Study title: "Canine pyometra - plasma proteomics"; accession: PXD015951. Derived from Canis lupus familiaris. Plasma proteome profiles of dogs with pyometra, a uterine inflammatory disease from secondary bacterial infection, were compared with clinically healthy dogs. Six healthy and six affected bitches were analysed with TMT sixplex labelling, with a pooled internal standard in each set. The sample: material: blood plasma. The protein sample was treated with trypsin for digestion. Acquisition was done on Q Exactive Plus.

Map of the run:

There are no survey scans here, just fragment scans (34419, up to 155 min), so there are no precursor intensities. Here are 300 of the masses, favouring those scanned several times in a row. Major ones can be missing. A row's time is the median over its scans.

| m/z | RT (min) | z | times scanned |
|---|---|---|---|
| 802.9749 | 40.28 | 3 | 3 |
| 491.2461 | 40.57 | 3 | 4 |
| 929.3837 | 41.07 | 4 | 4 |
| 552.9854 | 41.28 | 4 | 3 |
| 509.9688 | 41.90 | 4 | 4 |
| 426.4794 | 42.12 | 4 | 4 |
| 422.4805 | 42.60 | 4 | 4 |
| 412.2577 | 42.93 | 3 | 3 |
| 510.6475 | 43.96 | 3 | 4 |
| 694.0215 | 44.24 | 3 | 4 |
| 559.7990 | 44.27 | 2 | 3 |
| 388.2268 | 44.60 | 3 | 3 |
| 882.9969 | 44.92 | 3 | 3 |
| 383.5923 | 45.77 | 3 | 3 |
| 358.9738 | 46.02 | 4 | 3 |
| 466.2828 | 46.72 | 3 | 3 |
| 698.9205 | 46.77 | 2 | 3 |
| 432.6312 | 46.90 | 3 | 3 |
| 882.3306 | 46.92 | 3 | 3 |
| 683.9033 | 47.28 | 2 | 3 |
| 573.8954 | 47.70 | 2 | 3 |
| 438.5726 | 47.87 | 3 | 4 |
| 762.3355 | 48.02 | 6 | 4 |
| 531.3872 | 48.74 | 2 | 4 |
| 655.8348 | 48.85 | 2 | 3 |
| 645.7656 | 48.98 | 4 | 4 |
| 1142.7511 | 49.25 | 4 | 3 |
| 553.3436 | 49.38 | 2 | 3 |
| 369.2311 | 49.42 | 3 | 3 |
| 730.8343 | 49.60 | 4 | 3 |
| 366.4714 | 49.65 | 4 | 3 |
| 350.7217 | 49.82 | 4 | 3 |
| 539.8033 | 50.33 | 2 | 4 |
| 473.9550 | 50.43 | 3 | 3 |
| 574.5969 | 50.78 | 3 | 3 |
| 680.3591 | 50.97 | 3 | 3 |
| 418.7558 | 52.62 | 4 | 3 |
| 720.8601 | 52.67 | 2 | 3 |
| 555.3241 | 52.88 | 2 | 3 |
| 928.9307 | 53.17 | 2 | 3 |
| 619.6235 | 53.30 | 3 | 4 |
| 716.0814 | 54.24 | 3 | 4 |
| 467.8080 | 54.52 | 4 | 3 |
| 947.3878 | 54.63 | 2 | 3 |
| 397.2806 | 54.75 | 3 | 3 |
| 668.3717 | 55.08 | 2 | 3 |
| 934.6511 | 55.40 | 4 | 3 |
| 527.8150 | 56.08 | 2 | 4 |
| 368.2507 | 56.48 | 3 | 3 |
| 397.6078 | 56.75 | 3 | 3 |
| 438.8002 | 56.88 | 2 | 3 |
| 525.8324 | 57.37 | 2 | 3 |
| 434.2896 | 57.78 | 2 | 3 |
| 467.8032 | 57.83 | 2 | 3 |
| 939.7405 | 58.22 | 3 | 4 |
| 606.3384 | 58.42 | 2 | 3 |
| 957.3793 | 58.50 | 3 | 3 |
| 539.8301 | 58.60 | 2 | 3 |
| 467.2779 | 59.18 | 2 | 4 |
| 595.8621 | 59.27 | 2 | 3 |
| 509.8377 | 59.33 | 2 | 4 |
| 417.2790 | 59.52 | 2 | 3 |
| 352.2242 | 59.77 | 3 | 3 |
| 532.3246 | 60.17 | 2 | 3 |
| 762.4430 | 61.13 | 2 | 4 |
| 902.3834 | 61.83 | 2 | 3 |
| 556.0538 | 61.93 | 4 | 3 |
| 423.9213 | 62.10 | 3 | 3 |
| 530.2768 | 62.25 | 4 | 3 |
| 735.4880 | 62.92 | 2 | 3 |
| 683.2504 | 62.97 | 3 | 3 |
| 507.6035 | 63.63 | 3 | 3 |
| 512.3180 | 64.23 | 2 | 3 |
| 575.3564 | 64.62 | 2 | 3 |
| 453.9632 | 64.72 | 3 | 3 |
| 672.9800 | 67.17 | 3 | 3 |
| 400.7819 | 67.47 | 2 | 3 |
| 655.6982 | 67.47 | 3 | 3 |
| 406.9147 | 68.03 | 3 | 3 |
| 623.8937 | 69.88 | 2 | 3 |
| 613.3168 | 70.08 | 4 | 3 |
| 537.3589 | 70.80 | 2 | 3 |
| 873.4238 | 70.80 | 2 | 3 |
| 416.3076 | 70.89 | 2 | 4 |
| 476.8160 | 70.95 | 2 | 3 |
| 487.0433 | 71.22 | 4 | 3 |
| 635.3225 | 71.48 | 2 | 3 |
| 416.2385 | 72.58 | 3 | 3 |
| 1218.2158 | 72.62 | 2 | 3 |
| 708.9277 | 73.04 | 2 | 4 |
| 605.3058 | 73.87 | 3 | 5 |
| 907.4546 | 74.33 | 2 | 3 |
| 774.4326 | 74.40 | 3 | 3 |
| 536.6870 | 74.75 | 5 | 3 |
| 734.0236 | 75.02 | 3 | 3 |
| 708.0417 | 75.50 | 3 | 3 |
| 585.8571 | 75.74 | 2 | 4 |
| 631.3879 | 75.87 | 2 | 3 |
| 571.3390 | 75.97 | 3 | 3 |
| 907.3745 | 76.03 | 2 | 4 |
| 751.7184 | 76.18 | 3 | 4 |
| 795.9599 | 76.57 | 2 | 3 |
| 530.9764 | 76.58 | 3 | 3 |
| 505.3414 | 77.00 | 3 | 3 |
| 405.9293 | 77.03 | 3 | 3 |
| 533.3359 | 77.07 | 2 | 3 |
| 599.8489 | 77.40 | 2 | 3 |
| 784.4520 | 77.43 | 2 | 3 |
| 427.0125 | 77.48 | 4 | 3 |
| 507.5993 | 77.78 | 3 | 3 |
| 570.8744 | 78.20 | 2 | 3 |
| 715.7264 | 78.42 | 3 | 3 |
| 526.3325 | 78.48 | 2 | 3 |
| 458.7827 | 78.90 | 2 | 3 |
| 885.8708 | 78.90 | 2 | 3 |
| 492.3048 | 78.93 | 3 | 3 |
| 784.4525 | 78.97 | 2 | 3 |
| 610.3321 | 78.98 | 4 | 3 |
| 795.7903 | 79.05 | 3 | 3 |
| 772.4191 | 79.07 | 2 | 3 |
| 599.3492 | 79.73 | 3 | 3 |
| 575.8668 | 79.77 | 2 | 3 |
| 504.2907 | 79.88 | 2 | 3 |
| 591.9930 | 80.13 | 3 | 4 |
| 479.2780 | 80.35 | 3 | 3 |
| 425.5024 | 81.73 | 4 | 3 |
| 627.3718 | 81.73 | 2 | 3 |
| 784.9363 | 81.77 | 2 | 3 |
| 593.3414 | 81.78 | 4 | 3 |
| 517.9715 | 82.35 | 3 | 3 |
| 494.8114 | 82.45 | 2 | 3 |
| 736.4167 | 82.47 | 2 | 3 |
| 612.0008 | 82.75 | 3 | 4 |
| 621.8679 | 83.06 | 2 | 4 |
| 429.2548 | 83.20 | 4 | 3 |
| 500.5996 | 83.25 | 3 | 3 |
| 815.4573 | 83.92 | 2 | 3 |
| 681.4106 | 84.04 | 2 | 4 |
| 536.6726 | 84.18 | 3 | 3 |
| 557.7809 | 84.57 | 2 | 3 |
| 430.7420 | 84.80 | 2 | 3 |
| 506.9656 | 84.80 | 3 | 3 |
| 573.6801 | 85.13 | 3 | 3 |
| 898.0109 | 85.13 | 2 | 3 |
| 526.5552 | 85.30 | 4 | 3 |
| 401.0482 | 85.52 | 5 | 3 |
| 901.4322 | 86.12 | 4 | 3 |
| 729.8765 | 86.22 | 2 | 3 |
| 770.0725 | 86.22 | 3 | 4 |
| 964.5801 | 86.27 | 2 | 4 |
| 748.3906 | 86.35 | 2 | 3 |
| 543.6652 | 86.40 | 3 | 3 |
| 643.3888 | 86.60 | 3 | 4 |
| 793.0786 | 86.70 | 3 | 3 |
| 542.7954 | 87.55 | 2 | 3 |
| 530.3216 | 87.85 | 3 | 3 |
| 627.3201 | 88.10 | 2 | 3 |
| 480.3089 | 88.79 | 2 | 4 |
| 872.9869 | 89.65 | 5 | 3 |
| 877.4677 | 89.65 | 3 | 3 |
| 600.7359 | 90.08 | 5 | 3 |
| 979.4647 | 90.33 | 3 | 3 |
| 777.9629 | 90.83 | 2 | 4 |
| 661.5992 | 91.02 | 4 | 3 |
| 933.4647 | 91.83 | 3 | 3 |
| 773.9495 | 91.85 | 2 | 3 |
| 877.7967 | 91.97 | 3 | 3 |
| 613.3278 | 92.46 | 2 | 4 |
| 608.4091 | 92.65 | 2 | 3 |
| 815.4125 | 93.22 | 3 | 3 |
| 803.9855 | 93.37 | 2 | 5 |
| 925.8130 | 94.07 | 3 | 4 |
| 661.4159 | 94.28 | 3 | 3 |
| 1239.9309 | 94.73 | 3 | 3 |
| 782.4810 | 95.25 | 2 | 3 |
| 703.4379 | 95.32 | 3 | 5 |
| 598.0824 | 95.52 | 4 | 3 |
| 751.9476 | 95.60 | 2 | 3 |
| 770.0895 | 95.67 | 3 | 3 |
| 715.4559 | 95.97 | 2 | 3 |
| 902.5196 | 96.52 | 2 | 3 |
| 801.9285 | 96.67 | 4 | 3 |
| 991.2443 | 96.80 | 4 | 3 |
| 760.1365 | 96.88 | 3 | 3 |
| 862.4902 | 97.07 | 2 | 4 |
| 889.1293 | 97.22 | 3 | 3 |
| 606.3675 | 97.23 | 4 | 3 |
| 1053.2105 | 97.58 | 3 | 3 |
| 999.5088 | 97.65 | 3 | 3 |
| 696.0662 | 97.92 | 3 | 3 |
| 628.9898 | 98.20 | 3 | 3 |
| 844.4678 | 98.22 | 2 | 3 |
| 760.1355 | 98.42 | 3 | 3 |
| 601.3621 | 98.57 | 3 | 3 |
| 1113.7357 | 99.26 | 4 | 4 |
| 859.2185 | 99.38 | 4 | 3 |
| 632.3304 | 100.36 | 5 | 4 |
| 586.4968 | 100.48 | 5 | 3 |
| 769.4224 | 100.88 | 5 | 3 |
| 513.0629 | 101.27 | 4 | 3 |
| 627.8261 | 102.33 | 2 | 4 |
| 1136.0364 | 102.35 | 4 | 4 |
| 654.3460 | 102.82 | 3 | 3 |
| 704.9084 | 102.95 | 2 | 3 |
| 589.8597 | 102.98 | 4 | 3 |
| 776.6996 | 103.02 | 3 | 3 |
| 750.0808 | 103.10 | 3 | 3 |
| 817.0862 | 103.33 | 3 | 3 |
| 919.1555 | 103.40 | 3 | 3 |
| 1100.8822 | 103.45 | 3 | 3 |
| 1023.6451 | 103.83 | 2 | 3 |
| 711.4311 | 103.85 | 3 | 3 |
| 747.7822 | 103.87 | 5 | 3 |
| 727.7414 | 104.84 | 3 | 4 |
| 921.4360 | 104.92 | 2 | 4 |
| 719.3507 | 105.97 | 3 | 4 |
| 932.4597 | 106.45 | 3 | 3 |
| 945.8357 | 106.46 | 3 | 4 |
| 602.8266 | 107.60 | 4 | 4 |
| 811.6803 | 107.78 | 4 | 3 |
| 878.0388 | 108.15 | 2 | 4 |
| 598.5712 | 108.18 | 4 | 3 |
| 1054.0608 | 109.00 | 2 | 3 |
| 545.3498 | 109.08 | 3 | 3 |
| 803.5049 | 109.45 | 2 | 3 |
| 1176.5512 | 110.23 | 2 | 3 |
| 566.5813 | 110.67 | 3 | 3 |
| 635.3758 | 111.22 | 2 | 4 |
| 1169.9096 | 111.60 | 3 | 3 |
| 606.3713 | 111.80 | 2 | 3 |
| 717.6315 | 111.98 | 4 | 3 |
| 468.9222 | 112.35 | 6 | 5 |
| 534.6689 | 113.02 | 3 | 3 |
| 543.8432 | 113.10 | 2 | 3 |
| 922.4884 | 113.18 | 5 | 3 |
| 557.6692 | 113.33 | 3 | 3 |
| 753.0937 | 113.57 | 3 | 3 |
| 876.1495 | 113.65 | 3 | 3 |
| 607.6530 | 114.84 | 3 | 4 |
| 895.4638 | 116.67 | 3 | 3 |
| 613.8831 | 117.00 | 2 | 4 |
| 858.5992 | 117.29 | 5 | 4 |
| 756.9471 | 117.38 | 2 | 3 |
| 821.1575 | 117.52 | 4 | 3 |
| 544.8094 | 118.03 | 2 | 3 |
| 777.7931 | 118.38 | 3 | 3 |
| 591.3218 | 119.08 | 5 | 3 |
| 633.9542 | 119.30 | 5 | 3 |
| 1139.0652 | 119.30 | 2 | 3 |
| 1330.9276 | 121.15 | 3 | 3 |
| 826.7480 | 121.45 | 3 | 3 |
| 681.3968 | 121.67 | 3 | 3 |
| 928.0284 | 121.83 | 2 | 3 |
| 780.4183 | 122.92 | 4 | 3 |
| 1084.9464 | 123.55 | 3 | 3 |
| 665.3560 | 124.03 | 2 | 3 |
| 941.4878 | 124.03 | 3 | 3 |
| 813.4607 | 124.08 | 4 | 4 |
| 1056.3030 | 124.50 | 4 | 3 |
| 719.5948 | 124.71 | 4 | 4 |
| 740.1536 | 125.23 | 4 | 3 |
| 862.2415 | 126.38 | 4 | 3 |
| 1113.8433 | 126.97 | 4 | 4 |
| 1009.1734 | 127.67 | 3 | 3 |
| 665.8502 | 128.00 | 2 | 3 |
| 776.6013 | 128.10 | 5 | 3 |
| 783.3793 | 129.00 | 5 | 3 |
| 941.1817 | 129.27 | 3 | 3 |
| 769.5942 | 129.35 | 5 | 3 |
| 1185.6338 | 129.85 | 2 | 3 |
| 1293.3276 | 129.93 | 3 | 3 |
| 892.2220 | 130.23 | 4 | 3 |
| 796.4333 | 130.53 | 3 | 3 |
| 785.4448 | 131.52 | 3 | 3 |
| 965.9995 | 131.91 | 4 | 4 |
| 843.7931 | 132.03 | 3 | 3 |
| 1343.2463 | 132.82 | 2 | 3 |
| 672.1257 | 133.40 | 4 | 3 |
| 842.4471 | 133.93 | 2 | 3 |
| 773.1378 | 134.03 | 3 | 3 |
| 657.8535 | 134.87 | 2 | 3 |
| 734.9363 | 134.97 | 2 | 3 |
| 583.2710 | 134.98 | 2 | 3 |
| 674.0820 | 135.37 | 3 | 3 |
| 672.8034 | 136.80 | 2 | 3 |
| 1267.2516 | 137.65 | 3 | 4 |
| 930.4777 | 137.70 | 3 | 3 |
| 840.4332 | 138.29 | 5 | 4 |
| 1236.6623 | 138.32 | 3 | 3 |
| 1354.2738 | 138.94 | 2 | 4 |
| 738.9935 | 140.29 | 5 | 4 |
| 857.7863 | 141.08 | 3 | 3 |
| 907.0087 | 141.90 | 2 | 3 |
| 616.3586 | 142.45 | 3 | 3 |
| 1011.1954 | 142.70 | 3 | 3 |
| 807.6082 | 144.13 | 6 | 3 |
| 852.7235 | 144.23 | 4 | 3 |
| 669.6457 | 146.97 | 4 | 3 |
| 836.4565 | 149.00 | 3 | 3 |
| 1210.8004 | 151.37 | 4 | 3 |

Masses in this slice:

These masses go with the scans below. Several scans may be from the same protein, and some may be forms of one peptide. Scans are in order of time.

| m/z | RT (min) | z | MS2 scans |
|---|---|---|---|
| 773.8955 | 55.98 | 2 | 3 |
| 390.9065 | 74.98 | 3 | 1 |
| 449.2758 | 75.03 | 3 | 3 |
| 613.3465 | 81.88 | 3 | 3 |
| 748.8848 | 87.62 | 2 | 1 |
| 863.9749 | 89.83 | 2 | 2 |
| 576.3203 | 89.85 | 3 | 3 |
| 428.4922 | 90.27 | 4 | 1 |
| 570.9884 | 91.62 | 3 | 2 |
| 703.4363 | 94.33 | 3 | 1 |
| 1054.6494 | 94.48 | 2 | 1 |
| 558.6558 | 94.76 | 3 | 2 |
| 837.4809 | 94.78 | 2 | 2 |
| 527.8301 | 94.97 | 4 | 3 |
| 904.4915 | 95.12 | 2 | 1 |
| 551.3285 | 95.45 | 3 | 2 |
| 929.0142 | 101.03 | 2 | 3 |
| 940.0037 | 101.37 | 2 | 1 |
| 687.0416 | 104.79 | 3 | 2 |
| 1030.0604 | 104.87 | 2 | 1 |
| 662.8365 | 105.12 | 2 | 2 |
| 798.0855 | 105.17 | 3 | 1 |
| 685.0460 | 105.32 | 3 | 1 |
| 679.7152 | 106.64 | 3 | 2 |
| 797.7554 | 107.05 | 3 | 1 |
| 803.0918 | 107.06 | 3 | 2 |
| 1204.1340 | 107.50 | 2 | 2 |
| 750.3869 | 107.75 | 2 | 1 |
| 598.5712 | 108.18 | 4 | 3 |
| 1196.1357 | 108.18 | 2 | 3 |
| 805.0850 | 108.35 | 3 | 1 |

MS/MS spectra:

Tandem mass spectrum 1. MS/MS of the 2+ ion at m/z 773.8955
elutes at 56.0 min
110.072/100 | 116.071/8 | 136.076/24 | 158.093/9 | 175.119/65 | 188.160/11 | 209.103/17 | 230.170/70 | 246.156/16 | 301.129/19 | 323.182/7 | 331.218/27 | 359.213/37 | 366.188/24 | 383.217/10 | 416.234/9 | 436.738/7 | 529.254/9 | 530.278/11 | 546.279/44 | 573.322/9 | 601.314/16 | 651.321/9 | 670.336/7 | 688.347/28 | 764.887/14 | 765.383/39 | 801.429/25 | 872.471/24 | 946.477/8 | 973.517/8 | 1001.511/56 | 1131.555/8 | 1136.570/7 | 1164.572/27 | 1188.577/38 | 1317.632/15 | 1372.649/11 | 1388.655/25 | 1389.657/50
Top hit: [+229.1629]-EGGGASLAEYHAR (prob. 99%)
From: Apolipoprotein A-I (APOA1, P02648)
Peak labels: 110.07: immonium H, 136.08: immonium Y, 158.09: y1-NH3+, 175.12: y1+, 209.10: HA internal, 230.17: tag ion, 246.16: y2+, 301.13: YH internal, 331.22: a1+, 359.21: b1+, 366.19: y3-NH3+, 383.22: y3+, 416.23: b2+, 529.25: y4-NH3+, 530.28: b4+, 546.28: y4+, 573.32: a5+, 601.31: b5+, 651.32: b11++, 670.34: b6-H2O+, 688.35: b6+, 764.89: precursor-H2O++, 765.38: precursor-NH3++, 801.43: b7+, 872.47: b8+, 946.48: y8+, 973.52: a9+, 1001.51: b9+, 1131.56: y11+, 1164.57: b10+, 1188.58: y12+

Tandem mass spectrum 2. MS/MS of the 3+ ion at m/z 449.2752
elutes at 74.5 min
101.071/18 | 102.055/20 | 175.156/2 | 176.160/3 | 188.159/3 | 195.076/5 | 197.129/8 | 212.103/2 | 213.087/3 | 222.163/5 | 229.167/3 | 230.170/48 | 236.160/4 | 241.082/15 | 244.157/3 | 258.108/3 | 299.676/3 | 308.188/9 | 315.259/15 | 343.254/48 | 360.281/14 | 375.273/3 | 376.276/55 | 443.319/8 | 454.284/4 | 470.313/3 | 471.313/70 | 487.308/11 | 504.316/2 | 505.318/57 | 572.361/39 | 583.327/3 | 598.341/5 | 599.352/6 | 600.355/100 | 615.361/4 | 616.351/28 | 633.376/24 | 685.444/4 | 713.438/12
Top hit: [+229.1629]-LQELQEK[+229.1629] (prob. 99%)
From: Apolipoprotein A-I (APOA1, P02648)
Peak labels: 101.07: immonium Q, 102.06: immonium E, 230.17: tag ion, 244.16: y2-H2O++, 258.11: QE internal, 308.19: y3-H2O++, 315.26: a1+, 343.25: b1+, 376.28: y1+, 443.32: a2+, 454.28: b2-NH3+, 471.31: b2+, 487.31: y2-H2O+, 505.32: y2+, 572.36: a3+, 583.33: b3-NH3+, 600.36: b3+, 615.36: y3-H2O+, 616.35: y3-NH3+, 633.38: y3+, 685.44: a4+, 713.44: b4+

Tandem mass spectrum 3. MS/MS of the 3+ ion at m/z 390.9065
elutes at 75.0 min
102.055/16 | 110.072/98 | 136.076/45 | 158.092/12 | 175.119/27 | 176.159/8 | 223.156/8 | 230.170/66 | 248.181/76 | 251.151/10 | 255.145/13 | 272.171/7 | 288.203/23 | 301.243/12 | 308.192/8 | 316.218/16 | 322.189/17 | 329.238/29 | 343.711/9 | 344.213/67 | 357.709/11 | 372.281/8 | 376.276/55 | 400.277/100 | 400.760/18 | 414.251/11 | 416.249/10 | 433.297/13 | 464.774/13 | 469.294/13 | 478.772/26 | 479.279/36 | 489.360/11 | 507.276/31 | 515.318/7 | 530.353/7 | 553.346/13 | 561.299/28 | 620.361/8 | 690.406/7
Top hit: [+229.1629]-VAPLGSELR (prob. 98%)
From: Apolipoprotein A-I (APOA1, P02648)
Peak labels: 102.06: immonium E, 158.09: y1-NH3+, 175.12: y1+, 230.17: tag ion, 288.20: y2+, 301.24: a1+, 329.24: b1+, 372.28: a2+, 400.28: b2+, 561.30: y5+

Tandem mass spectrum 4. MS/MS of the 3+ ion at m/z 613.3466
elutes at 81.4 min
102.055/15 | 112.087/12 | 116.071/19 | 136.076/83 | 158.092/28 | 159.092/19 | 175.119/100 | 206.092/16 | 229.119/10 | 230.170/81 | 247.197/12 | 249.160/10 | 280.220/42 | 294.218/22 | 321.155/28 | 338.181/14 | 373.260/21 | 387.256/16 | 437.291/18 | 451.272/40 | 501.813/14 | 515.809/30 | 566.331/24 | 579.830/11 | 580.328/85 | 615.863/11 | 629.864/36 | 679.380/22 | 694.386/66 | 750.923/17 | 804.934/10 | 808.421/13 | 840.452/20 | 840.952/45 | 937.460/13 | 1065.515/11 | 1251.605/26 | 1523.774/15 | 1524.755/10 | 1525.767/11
Top hit: [+229.1629]-K[+229.1629]WQEEVELYR (prob. 99%)
From: Apolipoprotein A-I (APOA1, P02648)
Peak labels: 102.06: immonium E, 112.09: immonium R-NH3, 136.08: immonium Y, 158.09: y1-NH3+, 159.09: immonium W, 175.12: y1+, 229.12: EV internal, 230.17: tag ion, 294.22: b1++, 321.16: y2-NH3+, 338.18: y2+, 387.26: b2++, 451.27: y3+, 515.81: b4++, 580.33: b5++, 629.86: b6++, 679.38: y5+, 694.39: b7++, 750.92: b8++, 808.42: y6+, 937.46: y7+, 1065.52: y8+, 1251.61: y9+

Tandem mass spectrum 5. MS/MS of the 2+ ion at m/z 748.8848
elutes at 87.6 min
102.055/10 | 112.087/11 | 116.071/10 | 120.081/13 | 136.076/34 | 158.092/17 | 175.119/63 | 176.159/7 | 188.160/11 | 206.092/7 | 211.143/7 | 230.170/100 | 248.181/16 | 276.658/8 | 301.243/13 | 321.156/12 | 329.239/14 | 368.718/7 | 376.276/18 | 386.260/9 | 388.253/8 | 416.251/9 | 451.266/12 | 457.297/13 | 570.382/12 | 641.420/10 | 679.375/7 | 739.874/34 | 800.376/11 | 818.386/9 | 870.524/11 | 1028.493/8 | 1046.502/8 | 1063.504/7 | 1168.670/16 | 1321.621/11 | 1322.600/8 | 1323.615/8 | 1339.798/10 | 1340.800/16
Top hit: unidentified

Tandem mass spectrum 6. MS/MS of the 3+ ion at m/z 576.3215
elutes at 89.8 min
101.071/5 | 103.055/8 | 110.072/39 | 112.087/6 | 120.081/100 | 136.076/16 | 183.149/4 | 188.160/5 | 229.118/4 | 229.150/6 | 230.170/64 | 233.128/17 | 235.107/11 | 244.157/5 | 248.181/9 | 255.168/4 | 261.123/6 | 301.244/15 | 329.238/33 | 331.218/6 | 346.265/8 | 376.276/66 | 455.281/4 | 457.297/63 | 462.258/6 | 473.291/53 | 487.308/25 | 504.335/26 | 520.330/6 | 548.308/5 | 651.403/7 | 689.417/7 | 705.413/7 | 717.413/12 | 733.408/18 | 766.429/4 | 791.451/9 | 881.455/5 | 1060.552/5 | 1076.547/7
Top hit: [+229.1629]-VQP[+15.9949]YLDDFQK[+229.1629] (prob. 70%)
From: Apolipoprotein A-I (APOA1, P02648), if the peptide is right
Peak labels: 101.07: immonium Q, 120.08: immonium F, 136.08: immonium Y, 229.12: LD internal, 230.17: tag ion, 244.16: y2-NH3++, 301.24: a1+, 329.24: b1+, 376.28: y1+, 457.30: b2+, 487.31: y2-NH3+, 504.34: y2+, 651.40: y3+, 705.41: a4+, 733.41: b4+, 766.43: y4+, 881.46: y5+, 1076.55: b7+

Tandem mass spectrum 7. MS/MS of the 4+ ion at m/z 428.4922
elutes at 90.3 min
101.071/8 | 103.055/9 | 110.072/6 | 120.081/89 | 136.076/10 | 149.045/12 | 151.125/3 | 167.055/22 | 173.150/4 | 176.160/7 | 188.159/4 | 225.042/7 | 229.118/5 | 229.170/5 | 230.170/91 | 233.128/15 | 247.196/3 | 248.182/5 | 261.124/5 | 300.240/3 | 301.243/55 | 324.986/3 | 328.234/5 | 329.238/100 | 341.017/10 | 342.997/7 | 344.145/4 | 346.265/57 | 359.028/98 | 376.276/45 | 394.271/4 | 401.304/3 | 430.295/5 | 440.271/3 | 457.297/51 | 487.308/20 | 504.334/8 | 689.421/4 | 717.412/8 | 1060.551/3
Top hit: [+229.1629]-VQPYLDDFQK[+229.1629] (prob. 99%)
From: Apolipoprotein A-I (APOA1, P02648)
Peak labels: 101.07: immonium Q, 120.08: immonium F, 136.08: immonium Y, 229.12: LD internal, 230.17: tag ion, 233.13: PY-CO internal, 261.12: PY internal, 301.24: a1+, 329.24: b1+, 344.15: LDD internal, 376.28: y1+, 440.27: b2-NH3+, 457.30: b2+, 487.31: y2-NH3+, 504.33: y2+, 689.42: a4+, 717.41: b4+, 1060.55: b7+

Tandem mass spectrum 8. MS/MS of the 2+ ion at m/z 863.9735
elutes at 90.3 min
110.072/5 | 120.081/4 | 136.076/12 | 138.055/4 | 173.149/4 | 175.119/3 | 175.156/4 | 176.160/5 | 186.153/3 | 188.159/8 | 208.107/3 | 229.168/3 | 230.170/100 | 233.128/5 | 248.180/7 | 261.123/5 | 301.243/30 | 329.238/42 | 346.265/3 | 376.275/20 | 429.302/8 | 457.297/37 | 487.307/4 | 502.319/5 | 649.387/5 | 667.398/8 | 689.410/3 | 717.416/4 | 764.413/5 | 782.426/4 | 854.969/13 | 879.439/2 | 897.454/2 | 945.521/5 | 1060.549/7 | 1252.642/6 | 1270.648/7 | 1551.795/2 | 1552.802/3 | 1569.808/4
Top hit: unidentified

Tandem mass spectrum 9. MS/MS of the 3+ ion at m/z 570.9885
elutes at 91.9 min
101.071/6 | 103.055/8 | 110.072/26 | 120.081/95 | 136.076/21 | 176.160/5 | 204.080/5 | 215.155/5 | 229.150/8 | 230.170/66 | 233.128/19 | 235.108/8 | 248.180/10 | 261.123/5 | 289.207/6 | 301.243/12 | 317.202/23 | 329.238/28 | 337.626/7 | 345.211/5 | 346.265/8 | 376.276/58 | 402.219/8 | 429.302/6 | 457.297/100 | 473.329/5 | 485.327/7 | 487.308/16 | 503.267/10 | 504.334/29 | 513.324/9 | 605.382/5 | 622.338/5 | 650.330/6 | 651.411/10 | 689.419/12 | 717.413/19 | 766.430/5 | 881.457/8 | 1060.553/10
The same neutral mass as scan 7, in a different charge state, but 2 min later. Recurring here: that scan's b1+, b2+, b4+, b7+, y1+ and y2+.
Top hit: [+229.1629]-VQPYLDDFQK[+229.1629] (prob. 99%)
From: Apolipoprotein A-I (APOA1, P02648)
Peak labels: 101.07: immonium Q, 120.08: immonium F, 136.08: immonium Y, 230.17: tag ion, 233.13: PY-CO internal, 261.12: PY internal, 301.24: a1+, 329.24: b1+, 376.28: y1+, 429.30: a2+, 457.30: b2+, 487.31: y2-NH3+, 504.33: y2+, 689.42: a4+, 717.41: b4+, 766.43: y4+, 881.46: y5+, 1060.55: b7+

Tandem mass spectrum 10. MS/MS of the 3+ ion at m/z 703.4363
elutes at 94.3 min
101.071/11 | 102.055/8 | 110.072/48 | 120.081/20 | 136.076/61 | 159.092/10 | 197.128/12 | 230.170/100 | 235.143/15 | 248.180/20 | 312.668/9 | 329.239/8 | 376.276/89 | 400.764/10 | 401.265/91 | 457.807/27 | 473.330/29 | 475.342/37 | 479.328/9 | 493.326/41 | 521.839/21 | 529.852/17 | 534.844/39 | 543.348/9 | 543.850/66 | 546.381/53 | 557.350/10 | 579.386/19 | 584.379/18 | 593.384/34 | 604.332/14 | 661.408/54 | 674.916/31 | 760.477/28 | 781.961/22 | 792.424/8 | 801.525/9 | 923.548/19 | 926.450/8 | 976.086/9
Top hit: [+229.1629]-VK[+229.1629]DLATVYVDAVK[+229.1629] (prob. 99%)
From: Apolipoprotein A-I (APOA1, P02648)
Peak labels: 136.08: immonium Y, 230.17: tag ion, 329.24: b1+, 376.28: y1+, 401.27: b3++, 457.81: b4++, 475.34: y2+, 493.33: b5++, 534.84: b6-H2O++, 543.85: b6++, 546.38: y3+, 584.38: b7-H2O++, 593.38: b7++, 661.41: y4+, 674.92: b8++, 760.48: y5+, 781.96: b10++, 801.53: b3+, 923.55: y6+

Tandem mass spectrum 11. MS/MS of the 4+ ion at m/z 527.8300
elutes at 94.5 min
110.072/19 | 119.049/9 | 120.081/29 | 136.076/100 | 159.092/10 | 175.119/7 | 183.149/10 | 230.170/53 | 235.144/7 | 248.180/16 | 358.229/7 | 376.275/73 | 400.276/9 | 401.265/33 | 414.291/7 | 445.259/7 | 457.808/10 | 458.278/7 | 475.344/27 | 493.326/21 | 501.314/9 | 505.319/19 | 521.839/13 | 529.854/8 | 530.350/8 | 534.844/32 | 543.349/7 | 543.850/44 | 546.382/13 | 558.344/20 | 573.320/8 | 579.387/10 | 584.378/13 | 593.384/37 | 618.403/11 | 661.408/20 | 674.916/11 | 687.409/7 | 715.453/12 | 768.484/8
Same neutral mass as scan 10, in a different charge state and at about the same time. Shared peaks include scan 10's b5++, b6++, b7++, b8++, y1+, y2+, y3+ and y4+.
Top hit: [+229.1629]-VK[+229.1629]DLATVYVDAVK[+229.1629] (prob. 99%)
From: Apolipoprotein A-I (APOA1, P02648)
Peak labels: 136.08: immonium Y, 230.17: tag ion, 376.28: y1+, 401.27: b3++, 457.81: b4++, 475.34: y2+, 493.33: b5++, 534.84: b6-H2O++, 543.85: b6++, 546.38: y3+, 584.38: b7-H2O++, 593.38: b7++, 661.41: y4+, 674.92: b8++

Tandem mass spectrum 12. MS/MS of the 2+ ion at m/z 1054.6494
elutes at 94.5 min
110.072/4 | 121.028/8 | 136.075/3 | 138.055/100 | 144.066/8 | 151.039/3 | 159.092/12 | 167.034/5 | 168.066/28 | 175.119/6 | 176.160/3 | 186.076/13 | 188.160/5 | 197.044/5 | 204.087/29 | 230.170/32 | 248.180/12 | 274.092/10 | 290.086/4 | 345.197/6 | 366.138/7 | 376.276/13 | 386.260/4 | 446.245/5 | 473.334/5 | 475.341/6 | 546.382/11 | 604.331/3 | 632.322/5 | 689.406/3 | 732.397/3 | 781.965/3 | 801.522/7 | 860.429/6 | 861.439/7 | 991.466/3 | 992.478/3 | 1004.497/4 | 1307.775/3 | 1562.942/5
The same neutral mass as scan 10, at another charge and at about the same time. Shared peaks include that scan's b3+, b10++, y1+, y2+ and y3+.
Top hit: [+229.1629]-VK[+229.1629]DLATVYVDAVK[+229.1629] (prob. 90%)
From: Apolipoprotein A-I (APOA1, P02648)
Peak labels: 136.08: immonium Y, 230.17: tag ion, 376.28: y1+, 475.34: y2+, 546.38: y3+, 781.97: b10++, 801.52: b3+, 1307.78: y10+

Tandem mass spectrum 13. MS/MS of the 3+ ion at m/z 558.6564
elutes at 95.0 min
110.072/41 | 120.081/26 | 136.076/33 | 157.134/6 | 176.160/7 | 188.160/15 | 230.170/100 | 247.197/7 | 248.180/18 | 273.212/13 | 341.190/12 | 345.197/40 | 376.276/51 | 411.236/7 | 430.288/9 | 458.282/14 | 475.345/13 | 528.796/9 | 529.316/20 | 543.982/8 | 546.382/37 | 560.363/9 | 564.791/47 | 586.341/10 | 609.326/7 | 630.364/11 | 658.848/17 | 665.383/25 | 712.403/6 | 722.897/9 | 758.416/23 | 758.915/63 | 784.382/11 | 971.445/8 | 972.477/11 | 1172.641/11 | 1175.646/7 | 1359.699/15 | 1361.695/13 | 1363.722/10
Compared with scan 12, the neutral mass is about 434.34 Da lighter. Shared peaks include that scan's y1+, y2+ and y3+.
Top hit: [+229.1629]-DLATVYVDAVK[+229.1629], carrying a sodium ion in place of a proton (+21.982 Da) at an undetermined site (prob. 90%)
From: Apolipoprotein A-I (APOA1, P02648)
Peak labels: 136.08: immonium Y, 230.17: tag ion, 345.20: b1+, 376.28: y1+, 430.29: a2+, 458.28: b2+, 475.35: y2+, 529.32: b3+, 546.38: y3+, 630.36: b4+, 665.38: y10++

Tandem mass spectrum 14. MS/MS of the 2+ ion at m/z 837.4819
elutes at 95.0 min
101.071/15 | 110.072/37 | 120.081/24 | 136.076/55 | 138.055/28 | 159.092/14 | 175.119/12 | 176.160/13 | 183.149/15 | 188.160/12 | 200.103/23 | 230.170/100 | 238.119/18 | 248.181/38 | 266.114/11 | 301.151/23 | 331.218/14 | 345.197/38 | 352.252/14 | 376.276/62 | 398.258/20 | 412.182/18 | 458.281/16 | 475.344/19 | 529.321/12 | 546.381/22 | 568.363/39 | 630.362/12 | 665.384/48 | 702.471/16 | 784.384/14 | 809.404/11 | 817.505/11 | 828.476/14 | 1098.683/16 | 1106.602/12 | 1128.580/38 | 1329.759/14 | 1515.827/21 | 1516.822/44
Same neutral mass as scan 13, at another charge and at about the same time. The peaks in common include scan 13's b1+, b2+, b3+, b4+, y1+, y2+, y3+ and y10++.
Top hit: [+229.1629]-DLATVYVDAVK[+229.1629] plus a sodium ion in place of a proton (+21.982 Da), site not determined (prob. 90%)
From: Apolipoprotein A-I (APOA1, P02648)
Peak labels: 136.08: immonium Y, 230.17: tag ion, 345.20: b1+, 376.28: y1+, 458.28: b2+, 475.34: y2+, 529.32: b3+, 546.38: y3+, 630.36: b4+, 665.38: y10++, 828.48: precursor-H2O++, 1128.58: b8+, 1329.76: y10+

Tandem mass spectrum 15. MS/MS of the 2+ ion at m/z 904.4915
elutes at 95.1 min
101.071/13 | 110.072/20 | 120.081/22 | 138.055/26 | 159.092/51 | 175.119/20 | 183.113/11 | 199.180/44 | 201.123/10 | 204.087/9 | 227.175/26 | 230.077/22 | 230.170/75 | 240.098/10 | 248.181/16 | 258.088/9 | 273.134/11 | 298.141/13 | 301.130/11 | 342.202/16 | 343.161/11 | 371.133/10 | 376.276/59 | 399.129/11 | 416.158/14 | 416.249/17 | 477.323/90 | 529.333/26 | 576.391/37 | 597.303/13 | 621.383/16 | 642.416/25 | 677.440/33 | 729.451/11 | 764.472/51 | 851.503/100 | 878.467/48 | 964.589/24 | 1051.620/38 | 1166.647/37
Top hit: LLDNWDSLSSTVTK[+229.1629] (prob. 99%)
From: Apolipoprotein A-I (APOA1, P02648)
Peak labels: 159.09: immonium W, 183.11: SL-H2O internal, 199.18: a2+, 201.12: SL internal, 227.18: b2+, 230.08: DN internal, 230.17: tag ion, 273.13: NW-CO internal, 301.13: NW internal, 342.20: b3+, 343.16: LDN internal, 376.28: y1+, 416.16: DNW internal, 477.32: y2+, 576.39: y3+, 677.44: y4+, 764.47: y5+, 851.50: y6+, 964.59: y7+, 1051.62: y8+, 1166.65: y9+

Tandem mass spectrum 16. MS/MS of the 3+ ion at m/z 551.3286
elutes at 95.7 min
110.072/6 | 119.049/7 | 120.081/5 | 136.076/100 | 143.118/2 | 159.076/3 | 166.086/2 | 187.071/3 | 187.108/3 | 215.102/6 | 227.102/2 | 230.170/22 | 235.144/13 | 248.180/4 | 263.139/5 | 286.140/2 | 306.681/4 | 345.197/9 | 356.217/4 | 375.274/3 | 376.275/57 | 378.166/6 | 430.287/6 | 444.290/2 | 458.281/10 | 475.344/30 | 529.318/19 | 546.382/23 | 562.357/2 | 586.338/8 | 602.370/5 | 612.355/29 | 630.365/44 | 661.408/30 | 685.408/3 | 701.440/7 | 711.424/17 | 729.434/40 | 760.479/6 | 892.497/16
Against scan 13, this peptide measures about 21.98 Da lighter. The peaks in common include scan 13's b1+, b2+, b3+, b4+, y1+, y2+ and y3+.
Top hit: [+229.1629]-DLATVYVDAVK[+229.1629] (prob. 99%)
From: Apolipoprotein A-I (APOA1, P02648)
Peak labels: 136.08: immonium Y, 159.08: DA-CO internal, 187.07: DA internal, 187.11: VD-CO internal, 215.10: VD internal, 230.17: tag ion, 235.14: VY-CO internal, 263.14: VY internal, 286.14: VDA internal, 345.20: b1+, 376.28: y1+, 378.17: YVD internal, 430.29: a2+, 458.28: b2+, 475.34: y2+, 529.32: b3+, 546.38: y3+, 602.37: a4+, 612.36: b4-H2O+, 630.37: b4+, 661.41: y4+, 701.44: a5+, 711.42: b5-H2O+, 729.43: b5+, 760.48: y5+, 892.50: b6+

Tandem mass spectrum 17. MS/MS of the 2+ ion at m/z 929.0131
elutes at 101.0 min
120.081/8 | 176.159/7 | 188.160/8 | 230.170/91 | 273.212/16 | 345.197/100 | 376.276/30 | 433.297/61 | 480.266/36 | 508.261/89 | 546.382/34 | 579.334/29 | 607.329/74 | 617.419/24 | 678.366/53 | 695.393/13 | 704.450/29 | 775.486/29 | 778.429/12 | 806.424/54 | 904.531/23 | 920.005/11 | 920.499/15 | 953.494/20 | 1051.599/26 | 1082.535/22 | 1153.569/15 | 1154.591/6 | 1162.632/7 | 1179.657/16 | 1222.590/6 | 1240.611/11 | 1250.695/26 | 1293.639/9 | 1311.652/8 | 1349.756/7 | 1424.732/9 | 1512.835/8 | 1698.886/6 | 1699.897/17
Top hit: [+229.1629]-DYVAQFEASALGK[+229.1629] (prob. 99%)
From: Apolipoprotein A-I (APOA1, P02648)
Peak labels: 120.08: immonium F, 230.17: tag ion, 345.20: b1+, 376.28: y1+, 433.30: y2+, 480.27: a2+, 508.26: b2+, 546.38: y3+, 579.33: a3+, 607.33: b3+, 617.42: y4+, 678.37: b4+, 704.45: y5+, 775.49: y6+, 778.43: a5+, 806.42: b5+, 904.53: y7+, 920.01: precursor-H2O++, 920.50: precursor-NH3++, 953.49: b6+, 1051.60: y8+, 1082.54: b7+, 1153.57: b8+, 1162.63: y9-NH3+, 1179.66: y9+, 1222.59: b9-H2O+, 1240.61: b9+, 1250.70: y10+, 1293.64: b10-H2O+, 1311.65: b10+, 1349.76: y11+, 1424.73: b11+, 1512.84: y12+

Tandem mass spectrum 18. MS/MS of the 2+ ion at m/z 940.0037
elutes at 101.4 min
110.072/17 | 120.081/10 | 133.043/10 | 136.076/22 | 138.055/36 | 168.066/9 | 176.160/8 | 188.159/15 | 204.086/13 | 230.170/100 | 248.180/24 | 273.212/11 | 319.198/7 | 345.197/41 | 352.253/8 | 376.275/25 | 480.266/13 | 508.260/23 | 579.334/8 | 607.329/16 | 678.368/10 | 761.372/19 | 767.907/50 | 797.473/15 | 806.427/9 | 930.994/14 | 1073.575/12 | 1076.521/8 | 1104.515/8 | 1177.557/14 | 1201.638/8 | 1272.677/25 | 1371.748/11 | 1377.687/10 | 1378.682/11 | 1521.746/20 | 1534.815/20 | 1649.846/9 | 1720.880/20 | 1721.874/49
Against scan 17, the neutral mass is about 21.98 Da heavier. Recurring here: scan 17's b1+, b2+, b3+, b4+, b5+ and y1+. Moved by the same mass: scan 17's b7+ to 1104.52, y8+ to 1073.58, y9+ to 1201.64, y10+ to 1272.68, y11+ to 1371.75.
Top hit: [+229.1629]-DYVAQFEASALGK[+229.1629] with a sodium ion in place of a proton (+21.982 Da); the site is not settled (prob. 90%)
From: Apolipoprotein A-I (APOA1, P02648)
Peak labels: 120.08: immonium F, 136.08: immonium Y, 230.17: tag ion, 345.20: b1+, 376.28: y1+, 480.27: a2+, 508.26: b2+, 579.33: a3+, 607.33: b3+, 678.37: b4+, 767.91: y12++, 806.43: b5+, 930.99: precursor-H2O++, 1073.58: y8+, 1076.52: a7+, 1104.52: b7+, 1201.64: y9+, 1272.68: y10+, 1371.75: y11+, 1534.82: y12+

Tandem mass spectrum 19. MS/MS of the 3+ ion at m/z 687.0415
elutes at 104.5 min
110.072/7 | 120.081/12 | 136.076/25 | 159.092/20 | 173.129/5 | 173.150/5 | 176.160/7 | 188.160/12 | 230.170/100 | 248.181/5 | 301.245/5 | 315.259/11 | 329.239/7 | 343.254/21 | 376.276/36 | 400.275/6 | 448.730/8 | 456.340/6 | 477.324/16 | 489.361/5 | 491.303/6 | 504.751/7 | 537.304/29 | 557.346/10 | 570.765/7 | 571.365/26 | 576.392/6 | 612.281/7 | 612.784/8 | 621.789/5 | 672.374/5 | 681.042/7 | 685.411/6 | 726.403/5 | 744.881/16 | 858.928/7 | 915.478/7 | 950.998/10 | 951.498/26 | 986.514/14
Top hit: unidentified

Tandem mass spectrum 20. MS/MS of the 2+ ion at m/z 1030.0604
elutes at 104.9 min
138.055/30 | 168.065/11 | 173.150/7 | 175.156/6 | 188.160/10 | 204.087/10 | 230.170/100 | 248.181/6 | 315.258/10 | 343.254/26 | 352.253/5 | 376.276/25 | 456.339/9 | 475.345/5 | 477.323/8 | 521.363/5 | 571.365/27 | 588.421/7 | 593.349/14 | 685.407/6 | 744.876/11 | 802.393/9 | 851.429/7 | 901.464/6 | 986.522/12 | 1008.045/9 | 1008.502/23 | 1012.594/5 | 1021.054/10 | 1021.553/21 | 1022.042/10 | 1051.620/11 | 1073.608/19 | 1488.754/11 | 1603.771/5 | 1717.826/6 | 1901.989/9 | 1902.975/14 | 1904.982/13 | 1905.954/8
Against scan 15, this peptide measures about 251.14 Da heavier. Recurring here: that scan's y1+, y2+ and y8+.
Top hit: [+229.1629]-LLDNWDSLSSTVTK[+229.1629] + a sodium ion in place of a proton (+21.982 Da) (site open) (prob. 90%)
From: Apolipoprotein A-I (APOA1, P02648)
Peak labels: 230.17: tag ion, 315.26: a1+, 343.25: b1+, 376.28: y1+, 456.34: b2+, 477.32: y2+, 571.37: b3+, 685.41: b4+, 744.88: y11++, 802.39: y12++, 1008.50: b6+, 1021.05: precursor-H2O++, 1021.55: precursor-NH3++, 1051.62: y8+, 1488.75: y11+, 1603.77: y12+

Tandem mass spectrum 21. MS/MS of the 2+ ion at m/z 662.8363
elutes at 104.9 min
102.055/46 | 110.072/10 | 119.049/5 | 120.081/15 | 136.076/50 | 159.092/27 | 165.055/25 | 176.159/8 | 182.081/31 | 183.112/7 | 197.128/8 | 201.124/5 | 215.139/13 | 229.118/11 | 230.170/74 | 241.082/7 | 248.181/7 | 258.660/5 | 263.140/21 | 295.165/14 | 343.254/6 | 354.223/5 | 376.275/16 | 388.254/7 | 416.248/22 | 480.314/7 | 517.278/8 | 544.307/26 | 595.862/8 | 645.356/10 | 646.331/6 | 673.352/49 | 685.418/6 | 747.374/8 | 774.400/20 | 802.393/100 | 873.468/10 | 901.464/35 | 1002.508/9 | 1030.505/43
Top hit: [+229.1629]-WQEEVELY (prob. 99%)
From: Apolipoprotein A-I (APOA1, P02648)
Peak labels: 102.06: immonium E, 136.08: immonium Y, 159.09: immonium W, 182.08: y1+, 201.12: EV-CO internal, 229.12: EV internal, 230.17: tag ion, 295.17: y2+, 388.25: a1+, 416.25: b1+, 544.31: b2+, 645.36: a3+, 673.35: b3+, 774.40: a4+, 802.39: b4+, 873.47: a5+, 901.46: b5+, 1002.51: a6+, 1030.51: b6+

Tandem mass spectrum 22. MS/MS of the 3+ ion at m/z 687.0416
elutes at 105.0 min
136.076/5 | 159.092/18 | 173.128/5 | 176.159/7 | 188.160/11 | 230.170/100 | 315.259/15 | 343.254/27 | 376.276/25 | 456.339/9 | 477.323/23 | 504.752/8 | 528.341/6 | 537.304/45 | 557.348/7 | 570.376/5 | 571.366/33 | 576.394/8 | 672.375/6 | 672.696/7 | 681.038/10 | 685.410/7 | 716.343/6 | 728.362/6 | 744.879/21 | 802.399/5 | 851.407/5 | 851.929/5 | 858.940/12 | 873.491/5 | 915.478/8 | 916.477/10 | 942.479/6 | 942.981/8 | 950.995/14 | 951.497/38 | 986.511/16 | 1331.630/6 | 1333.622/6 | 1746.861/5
The same neutral mass and time as scan 20, whose b2+, b3+, b4+, y2+, y11++ and y12++ recur. So this is probably the same peptide, although on its own this scan gives no match.
Top hit: none found

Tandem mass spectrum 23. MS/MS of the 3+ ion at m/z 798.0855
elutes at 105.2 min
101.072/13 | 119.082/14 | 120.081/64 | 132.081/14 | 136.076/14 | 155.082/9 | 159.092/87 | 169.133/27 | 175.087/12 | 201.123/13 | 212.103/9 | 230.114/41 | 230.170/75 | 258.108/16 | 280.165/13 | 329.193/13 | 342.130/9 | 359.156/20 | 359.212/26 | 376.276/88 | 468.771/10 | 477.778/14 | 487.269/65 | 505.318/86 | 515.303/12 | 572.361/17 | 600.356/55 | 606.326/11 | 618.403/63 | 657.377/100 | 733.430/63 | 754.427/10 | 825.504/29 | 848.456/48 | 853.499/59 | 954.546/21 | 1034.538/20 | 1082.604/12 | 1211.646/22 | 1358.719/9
Top hit: [+229.1629]-EQIGPVTQEFWDN[+0.9840]LEK[+229.1629] (prob. 75%) / [+229.1629]-EQLGPVTQEFWDN[+0.9840]LEK[+229.1629] (prob. 20%)
From: Apolipoprotein A-I (APOA1, P02648)
Peak labels, taking the likeliest candidate: 101.07: immonium Q, 120.08: immonium F, 155.08: GP internal, 159.09: immonium W, 201.12: VT internal, 212.10: TQ-H2O internal, 230.11: TQ internal, 230.17: tag ion, 258.11: QE internal, 359.16: TQE internal, 359.21: b1+, 376.28: y1+, 487.27: b2+, 505.32: y2+, 572.36: a3+, 600.36: b3+, 618.40: y3+, 657.38: b4+, 733.43: y4+, 754.43: b5+, 825.50: a6+, 848.46: y5+, 853.50: b6+, 954.55: b7+, 1034.54: y6+, 1082.60: b8+, 1211.65: b9+, 1358.72: b10+

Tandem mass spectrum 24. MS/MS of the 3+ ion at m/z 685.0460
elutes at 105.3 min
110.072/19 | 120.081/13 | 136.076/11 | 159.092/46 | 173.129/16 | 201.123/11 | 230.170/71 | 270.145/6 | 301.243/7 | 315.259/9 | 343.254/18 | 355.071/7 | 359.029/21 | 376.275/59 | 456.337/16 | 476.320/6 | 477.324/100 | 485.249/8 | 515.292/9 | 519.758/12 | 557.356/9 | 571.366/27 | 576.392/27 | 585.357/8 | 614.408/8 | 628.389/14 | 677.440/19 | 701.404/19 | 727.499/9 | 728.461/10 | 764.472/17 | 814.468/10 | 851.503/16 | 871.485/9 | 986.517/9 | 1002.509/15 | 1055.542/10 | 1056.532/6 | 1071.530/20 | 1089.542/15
Top hit: no confident match

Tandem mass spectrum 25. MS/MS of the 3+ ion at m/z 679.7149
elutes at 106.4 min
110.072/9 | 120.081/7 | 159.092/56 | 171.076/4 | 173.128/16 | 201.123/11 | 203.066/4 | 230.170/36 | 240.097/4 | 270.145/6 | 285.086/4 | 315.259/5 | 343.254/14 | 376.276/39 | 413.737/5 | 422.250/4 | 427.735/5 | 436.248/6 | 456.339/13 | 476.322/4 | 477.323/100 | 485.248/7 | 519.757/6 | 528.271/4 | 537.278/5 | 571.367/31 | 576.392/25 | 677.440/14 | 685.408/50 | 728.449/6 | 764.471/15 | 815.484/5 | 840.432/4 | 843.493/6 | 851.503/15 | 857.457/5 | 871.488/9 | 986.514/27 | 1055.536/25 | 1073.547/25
Against scan 15, the neutral mass is about 229.15 Da heavier. The peaks in common include scan 15's y1+, y2+, y3+, y4+, y5+ and y6+. Moved by the same mass: that scan's b2+ to 456.34, b3+ to 571.37.
Top hit: [+229.1629]-LLDNWDSLSSTVTK[+229.1629] (prob. 99%)
From: Apolipoprotein A-I (APOA1, P02648)
Peak labels: 159.09: immonium W, 173.13: SL-CO internal, 201.12: SL internal, 203.07: DS internal, 230.17: tag ion, 315.26: a1+, 343.25: b1+, 376.28: y1+, 456.34: b2+, 477.32: y2+, 571.37: b3+, 576.39: y3+, 677.44: y4+, 685.41: b4+, 764.47: y5+, 843.49: a5+, 851.50: y6+, 871.49: b5+, 986.51: b6+, 1055.54: b7-H2O+, 1073.55: b7+

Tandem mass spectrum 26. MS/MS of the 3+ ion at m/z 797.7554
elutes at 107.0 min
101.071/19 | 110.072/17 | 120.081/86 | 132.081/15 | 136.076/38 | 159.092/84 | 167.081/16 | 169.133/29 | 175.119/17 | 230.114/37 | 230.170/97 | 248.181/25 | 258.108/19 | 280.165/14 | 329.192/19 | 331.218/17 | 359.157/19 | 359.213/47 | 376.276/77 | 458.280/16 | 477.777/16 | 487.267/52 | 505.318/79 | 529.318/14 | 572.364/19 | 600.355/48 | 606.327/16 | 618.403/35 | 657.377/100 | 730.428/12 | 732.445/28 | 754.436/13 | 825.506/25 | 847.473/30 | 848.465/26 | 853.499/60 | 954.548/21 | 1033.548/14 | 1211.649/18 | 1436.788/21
Top hit: [+229.1629]-EQIGPVTQEFWDNLEK[+229.1629] (prob. 85%)
From: Apolipoprotein A-I (APOA1, P02648)
Peak labels: 101.07: immonium Q, 120.08: immonium F, 159.09: immonium W, 230.11: TQ internal, 230.17: tag ion, 258.11: QE internal, 331.22: a1+, 359.16: TQE internal, 359.21: b1+, 376.28: y1+, 487.27: b2+, 505.32: y2+, 572.36: a3+, 600.36: b3+, 618.40: y3+, 657.38: b4+, 732.45: y4+, 754.44: b5+, 825.51: a6+, 847.47: y5+, 853.50: b6+, 954.55: b7+, 1033.55: y6+, 1211.65: b9+

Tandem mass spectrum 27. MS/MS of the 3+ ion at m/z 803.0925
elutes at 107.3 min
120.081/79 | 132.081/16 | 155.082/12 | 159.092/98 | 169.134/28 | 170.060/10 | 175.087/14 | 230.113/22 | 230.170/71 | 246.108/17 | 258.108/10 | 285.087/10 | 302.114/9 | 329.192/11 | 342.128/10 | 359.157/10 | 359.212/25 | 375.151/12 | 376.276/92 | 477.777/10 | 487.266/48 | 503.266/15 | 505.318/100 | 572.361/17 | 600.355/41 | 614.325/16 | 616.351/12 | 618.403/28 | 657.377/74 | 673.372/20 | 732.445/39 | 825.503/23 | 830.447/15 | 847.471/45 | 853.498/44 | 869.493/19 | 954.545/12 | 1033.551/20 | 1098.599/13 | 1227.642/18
Top hit: unidentified

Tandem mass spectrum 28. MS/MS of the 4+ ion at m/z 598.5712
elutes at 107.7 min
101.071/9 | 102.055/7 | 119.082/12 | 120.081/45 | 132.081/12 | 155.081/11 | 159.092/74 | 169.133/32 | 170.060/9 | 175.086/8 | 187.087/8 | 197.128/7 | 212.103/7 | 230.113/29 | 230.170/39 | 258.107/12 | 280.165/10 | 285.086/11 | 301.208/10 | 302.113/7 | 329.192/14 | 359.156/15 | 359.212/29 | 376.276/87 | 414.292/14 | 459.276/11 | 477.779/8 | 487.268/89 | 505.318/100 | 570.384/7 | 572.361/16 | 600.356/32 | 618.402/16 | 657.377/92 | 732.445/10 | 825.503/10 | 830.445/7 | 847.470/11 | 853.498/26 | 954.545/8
Same neutral mass as scan 26, in a different charge state. Shared peaks include that scan's b4+, b6+, b7+, y1+, y2+, y3+, y4+ and y5+.
Top hit: [+229.1629]-EQIGPVTQEFWDNLEK[+229.1629] (prob. 95%)
From: Apolipoprotein A-I (APOA1, P02648)
Peak labels: 101.07: immonium Q, 102.06: immonium E, 120.08: immonium F, 155.08: GP internal, 159.09: immonium W, 169.13: PV-CO internal, 197.13: PV internal, 212.10: TQ-H2O internal, 230.11: TQ internal, 230.17: tag ion, 258.11: QE internal, 302.11: WD internal, 359.16: TQE internal, 359.21: b1+, 376.28: y1+, 459.28: a2+, 487.27: b2+, 505.32: y2+, 572.36: a3+, 600.36: b3+, 618.40: y3+, 657.38: b4+, 732.45: y4+, 825.50: a6+, 830.45: y5-NH3+, 847.47: y5+, 853.50: b6+, 954.55: b7+

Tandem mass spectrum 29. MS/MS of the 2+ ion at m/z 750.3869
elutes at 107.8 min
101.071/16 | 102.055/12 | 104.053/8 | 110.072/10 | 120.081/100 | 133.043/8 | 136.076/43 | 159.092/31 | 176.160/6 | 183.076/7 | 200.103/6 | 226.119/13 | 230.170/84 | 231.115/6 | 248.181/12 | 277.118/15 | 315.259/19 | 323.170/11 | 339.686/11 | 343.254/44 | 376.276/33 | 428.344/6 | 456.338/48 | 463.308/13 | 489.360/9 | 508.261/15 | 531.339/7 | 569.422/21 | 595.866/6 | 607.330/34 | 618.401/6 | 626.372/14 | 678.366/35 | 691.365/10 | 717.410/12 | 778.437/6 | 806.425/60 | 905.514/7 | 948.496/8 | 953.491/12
Top hit: [+229.1629]-DYVAQFEASALG (prob. 45%)
From: Apolipoprotein A-I (APOA1, P02648), if the peptide is right
Peak labels: 101.07: immonium Q, 102.06: immonium E, 120.08: immonium F, 136.08: immonium Y, 230.17: tag ion, 508.26: b2+, 607.33: b3+, 678.37: b4+, 806.43: b5+, 953.49: b6+

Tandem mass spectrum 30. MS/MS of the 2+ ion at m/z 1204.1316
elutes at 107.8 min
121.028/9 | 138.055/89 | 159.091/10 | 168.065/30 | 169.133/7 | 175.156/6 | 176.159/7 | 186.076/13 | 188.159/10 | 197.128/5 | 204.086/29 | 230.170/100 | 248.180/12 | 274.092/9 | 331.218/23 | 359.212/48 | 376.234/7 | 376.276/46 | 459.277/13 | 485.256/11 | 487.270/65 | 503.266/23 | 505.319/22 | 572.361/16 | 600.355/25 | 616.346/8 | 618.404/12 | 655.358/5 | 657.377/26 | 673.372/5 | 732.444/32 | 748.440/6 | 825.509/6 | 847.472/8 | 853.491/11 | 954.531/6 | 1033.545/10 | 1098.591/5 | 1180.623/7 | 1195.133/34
Top hit: unidentified

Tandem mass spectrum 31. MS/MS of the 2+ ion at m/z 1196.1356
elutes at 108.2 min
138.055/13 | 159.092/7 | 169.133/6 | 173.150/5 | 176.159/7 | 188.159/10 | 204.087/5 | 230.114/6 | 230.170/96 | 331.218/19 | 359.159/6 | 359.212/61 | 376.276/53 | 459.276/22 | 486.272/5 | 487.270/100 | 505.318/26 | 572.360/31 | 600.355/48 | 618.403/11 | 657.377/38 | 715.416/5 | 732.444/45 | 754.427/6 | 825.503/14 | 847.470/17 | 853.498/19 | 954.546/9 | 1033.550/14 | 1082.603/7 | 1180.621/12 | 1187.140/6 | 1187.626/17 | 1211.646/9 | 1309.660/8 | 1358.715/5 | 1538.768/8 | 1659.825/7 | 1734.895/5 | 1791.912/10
The same neutral mass as scan 28, at another charge. Recurring here: scan 28's b4+, b6+, b7+, y1+, y2+, y3+, y4+ and y5+.
Top hit: [+229.1629]-EQIGPVTQEFWDNLEK[+229.1629] (prob. 95%)
From: Apolipoprotein A-I (APOA1, P02648)
Peak labels: 159.09: immonium W, 230.11: TQ internal, 230.17: tag ion, 331.22: a1+, 359.16: TQE internal, 359.21: b1+, 376.28: y1+, 459.28: a2+, 487.27: b2+, 505.32: y2+, 572.36: a3+, 600.36: b3+, 618.40: y3+, 657.38: b4+, 715.42: y4-NH3+, 732.44: y4+, 754.43: b5+, 825.50: a6+, 847.47: y5+, 853.50: b6+, 954.55: b7+, 1033.55: y6+, 1082.60: b8+, 1180.62: y7+, 1187.63: precursor-NH3++, 1211.65: b9+, 1309.66: y8+, 1358.72: b10+, 1538.77: y10+, 1659.83: b12+, 1734.90: y12+, 1791.91: y13+

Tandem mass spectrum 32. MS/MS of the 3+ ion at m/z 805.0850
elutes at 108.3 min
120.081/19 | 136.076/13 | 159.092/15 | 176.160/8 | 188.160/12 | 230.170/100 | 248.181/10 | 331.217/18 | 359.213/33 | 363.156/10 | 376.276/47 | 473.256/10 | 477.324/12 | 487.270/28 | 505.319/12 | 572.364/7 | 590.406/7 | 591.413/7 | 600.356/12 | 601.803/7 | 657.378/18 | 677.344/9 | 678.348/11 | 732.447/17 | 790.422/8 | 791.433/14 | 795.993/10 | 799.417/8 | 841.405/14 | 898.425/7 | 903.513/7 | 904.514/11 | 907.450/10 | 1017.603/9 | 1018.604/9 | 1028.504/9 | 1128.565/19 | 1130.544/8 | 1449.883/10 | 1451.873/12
Top hit: [+229.1629]-EQIGPVTQEFWDNLEK[+229.1629] and a sodium ion in place of a proton (+21.982 Da), position not fixed by the fragments (prob. 30%) / [+229.1629]-EQLGPVTQEFWDNLEK[+229.1629] with a sodium ion in place of a proton (+21.982 Da); the site is not settled (prob. 10%)
From: Apolipoprotein A-I (APOA1, P02648), if the peptide is right
Peak labels, taking the likeliest candidate: 120.08: immonium F, 159.09: immonium W, 230.17: tag ion, 331.22: a1+, 359.21: b1+, 376.28: y1+, 487.27: b2+, 505.32: y2+, 572.36: a3+, 600.36: b3+, 657.38: b4+, 732.45: y4+, 799.42: precursor-NH3+++, 907.45: y13++

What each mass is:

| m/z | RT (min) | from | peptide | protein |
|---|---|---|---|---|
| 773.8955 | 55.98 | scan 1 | [+229.1629]-EGGGASLAEYHAR | APOA1 |
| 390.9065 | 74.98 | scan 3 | [+229.1629]-VAPLGSELR | APOA1 |
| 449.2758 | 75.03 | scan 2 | [+229.1629]-LQELQEK[+229.1629] | APOA1 |
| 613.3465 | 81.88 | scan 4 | [+229.1629]-K[+229.1629]WQEEVELYR | APOA1 |
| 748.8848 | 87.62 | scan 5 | unassigned | - |
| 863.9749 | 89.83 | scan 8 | unassigned | - |
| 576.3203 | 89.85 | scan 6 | [+229.1629]-VQP[+15.9949]YLDDFQK[+229.1629] (uncertain) | APOA1, if the peptide is right |
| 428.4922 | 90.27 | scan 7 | [+229.1629]-VQPYLDDFQK[+229.1629] | APOA1 |
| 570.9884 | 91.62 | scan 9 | [+229.1629]-VQPYLDDFQK[+229.1629] | APOA1 |
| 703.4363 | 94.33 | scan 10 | [+229.1629]-VK[+229.1629]DLATVYVDAVK[+229.1629] | APOA1 |
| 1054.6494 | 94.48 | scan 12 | [+229.1629]-VK[+229.1629]DLATVYVDAVK[+229.1629] | APOA1 |
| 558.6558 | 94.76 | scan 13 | [+229.1629]-DLATVYVDAVK[+229.1629] with a sodium ion in place of a proton (+21.982 Da); the site is not settled | APOA1 |
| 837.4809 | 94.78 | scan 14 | [+229.1629]-DLATVYVDAVK[+229.1629], carrying a sodium ion in place of a proton (+21.982 Da) at an undetermined site | APOA1 |
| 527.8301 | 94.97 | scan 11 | [+229.1629]-VK[+229.1629]DLATVYVDAVK[+229.1629] | APOA1 |
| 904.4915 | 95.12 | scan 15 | LLDNWDSLSSTVTK[+229.1629] | APOA1 |
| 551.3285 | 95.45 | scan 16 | [+229.1629]-DLATVYVDAVK[+229.1629] | APOA1 |
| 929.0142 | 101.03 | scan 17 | [+229.1629]-DYVAQFEASALGK[+229.1629] | APOA1 |
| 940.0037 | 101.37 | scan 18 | [+229.1629]-DYVAQFEASALGK[+229.1629] with a sodium ion in place of a proton (+21.982 Da); the site is not settled | APOA1 |
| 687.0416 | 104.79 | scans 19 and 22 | unassigned | - |
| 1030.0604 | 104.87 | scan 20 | [+229.1629]-LLDNWDSLSSTVTK[+229.1629] and a sodium ion in place of a proton (+21.982 Da), position not fixed by the fragments | APOA1 |
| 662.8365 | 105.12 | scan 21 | [+229.1629]-WQEEVELY | APOA1 |
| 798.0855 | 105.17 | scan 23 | [+229.1629]-EQIGPVTQEFWDN[+0.9840]LEK[+229.1629] (I or L uncertain) | APOA1 |
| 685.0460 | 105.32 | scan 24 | unassigned | - |
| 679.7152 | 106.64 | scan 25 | [+229.1629]-LLDNWDSLSSTVTK[+229.1629] | APOA1 |
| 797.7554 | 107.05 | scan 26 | [+229.1629]-EQIGPVTQEFWDNLEK[+229.1629] | APOA1 |
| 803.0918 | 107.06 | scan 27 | unassigned | - |
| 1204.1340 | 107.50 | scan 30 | unassigned | - |
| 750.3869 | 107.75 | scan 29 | [+229.1629]-DYVAQFEASALG (only a guess) | APOA1, if the peptide is right |
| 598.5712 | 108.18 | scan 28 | [+229.1629]-EQIGPVTQEFWDNLEK[+229.1629] | APOA1 |
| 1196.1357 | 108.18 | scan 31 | [+229.1629]-EQIGPVTQEFWDNLEK[+229.1629] | APOA1 |
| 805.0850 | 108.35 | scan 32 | [+229.1629]-EQIGPVTQEFWDNLEK[+229.1629] plus a sodium ion in place of a proton (+21.982 Da), site not determined (only a guess) | APOA1, if the peptide is right |

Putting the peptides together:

- Scans 1, 2, 3, 4, 7, 9, 10, 11, 12, 13, 14, 15, 16, 17, 18, 20, 21, 23, 25, 26, 28 and 31: 11 peptides of Apolipoprotein A-I (APOA1, P02648). These scans cover residues 34-46, 51-63, 69-82, 85-100, 120-139, 142-150, 157-163 and 206-218 of its 266 residues. Scans 6, 29 and 32 may belong here too.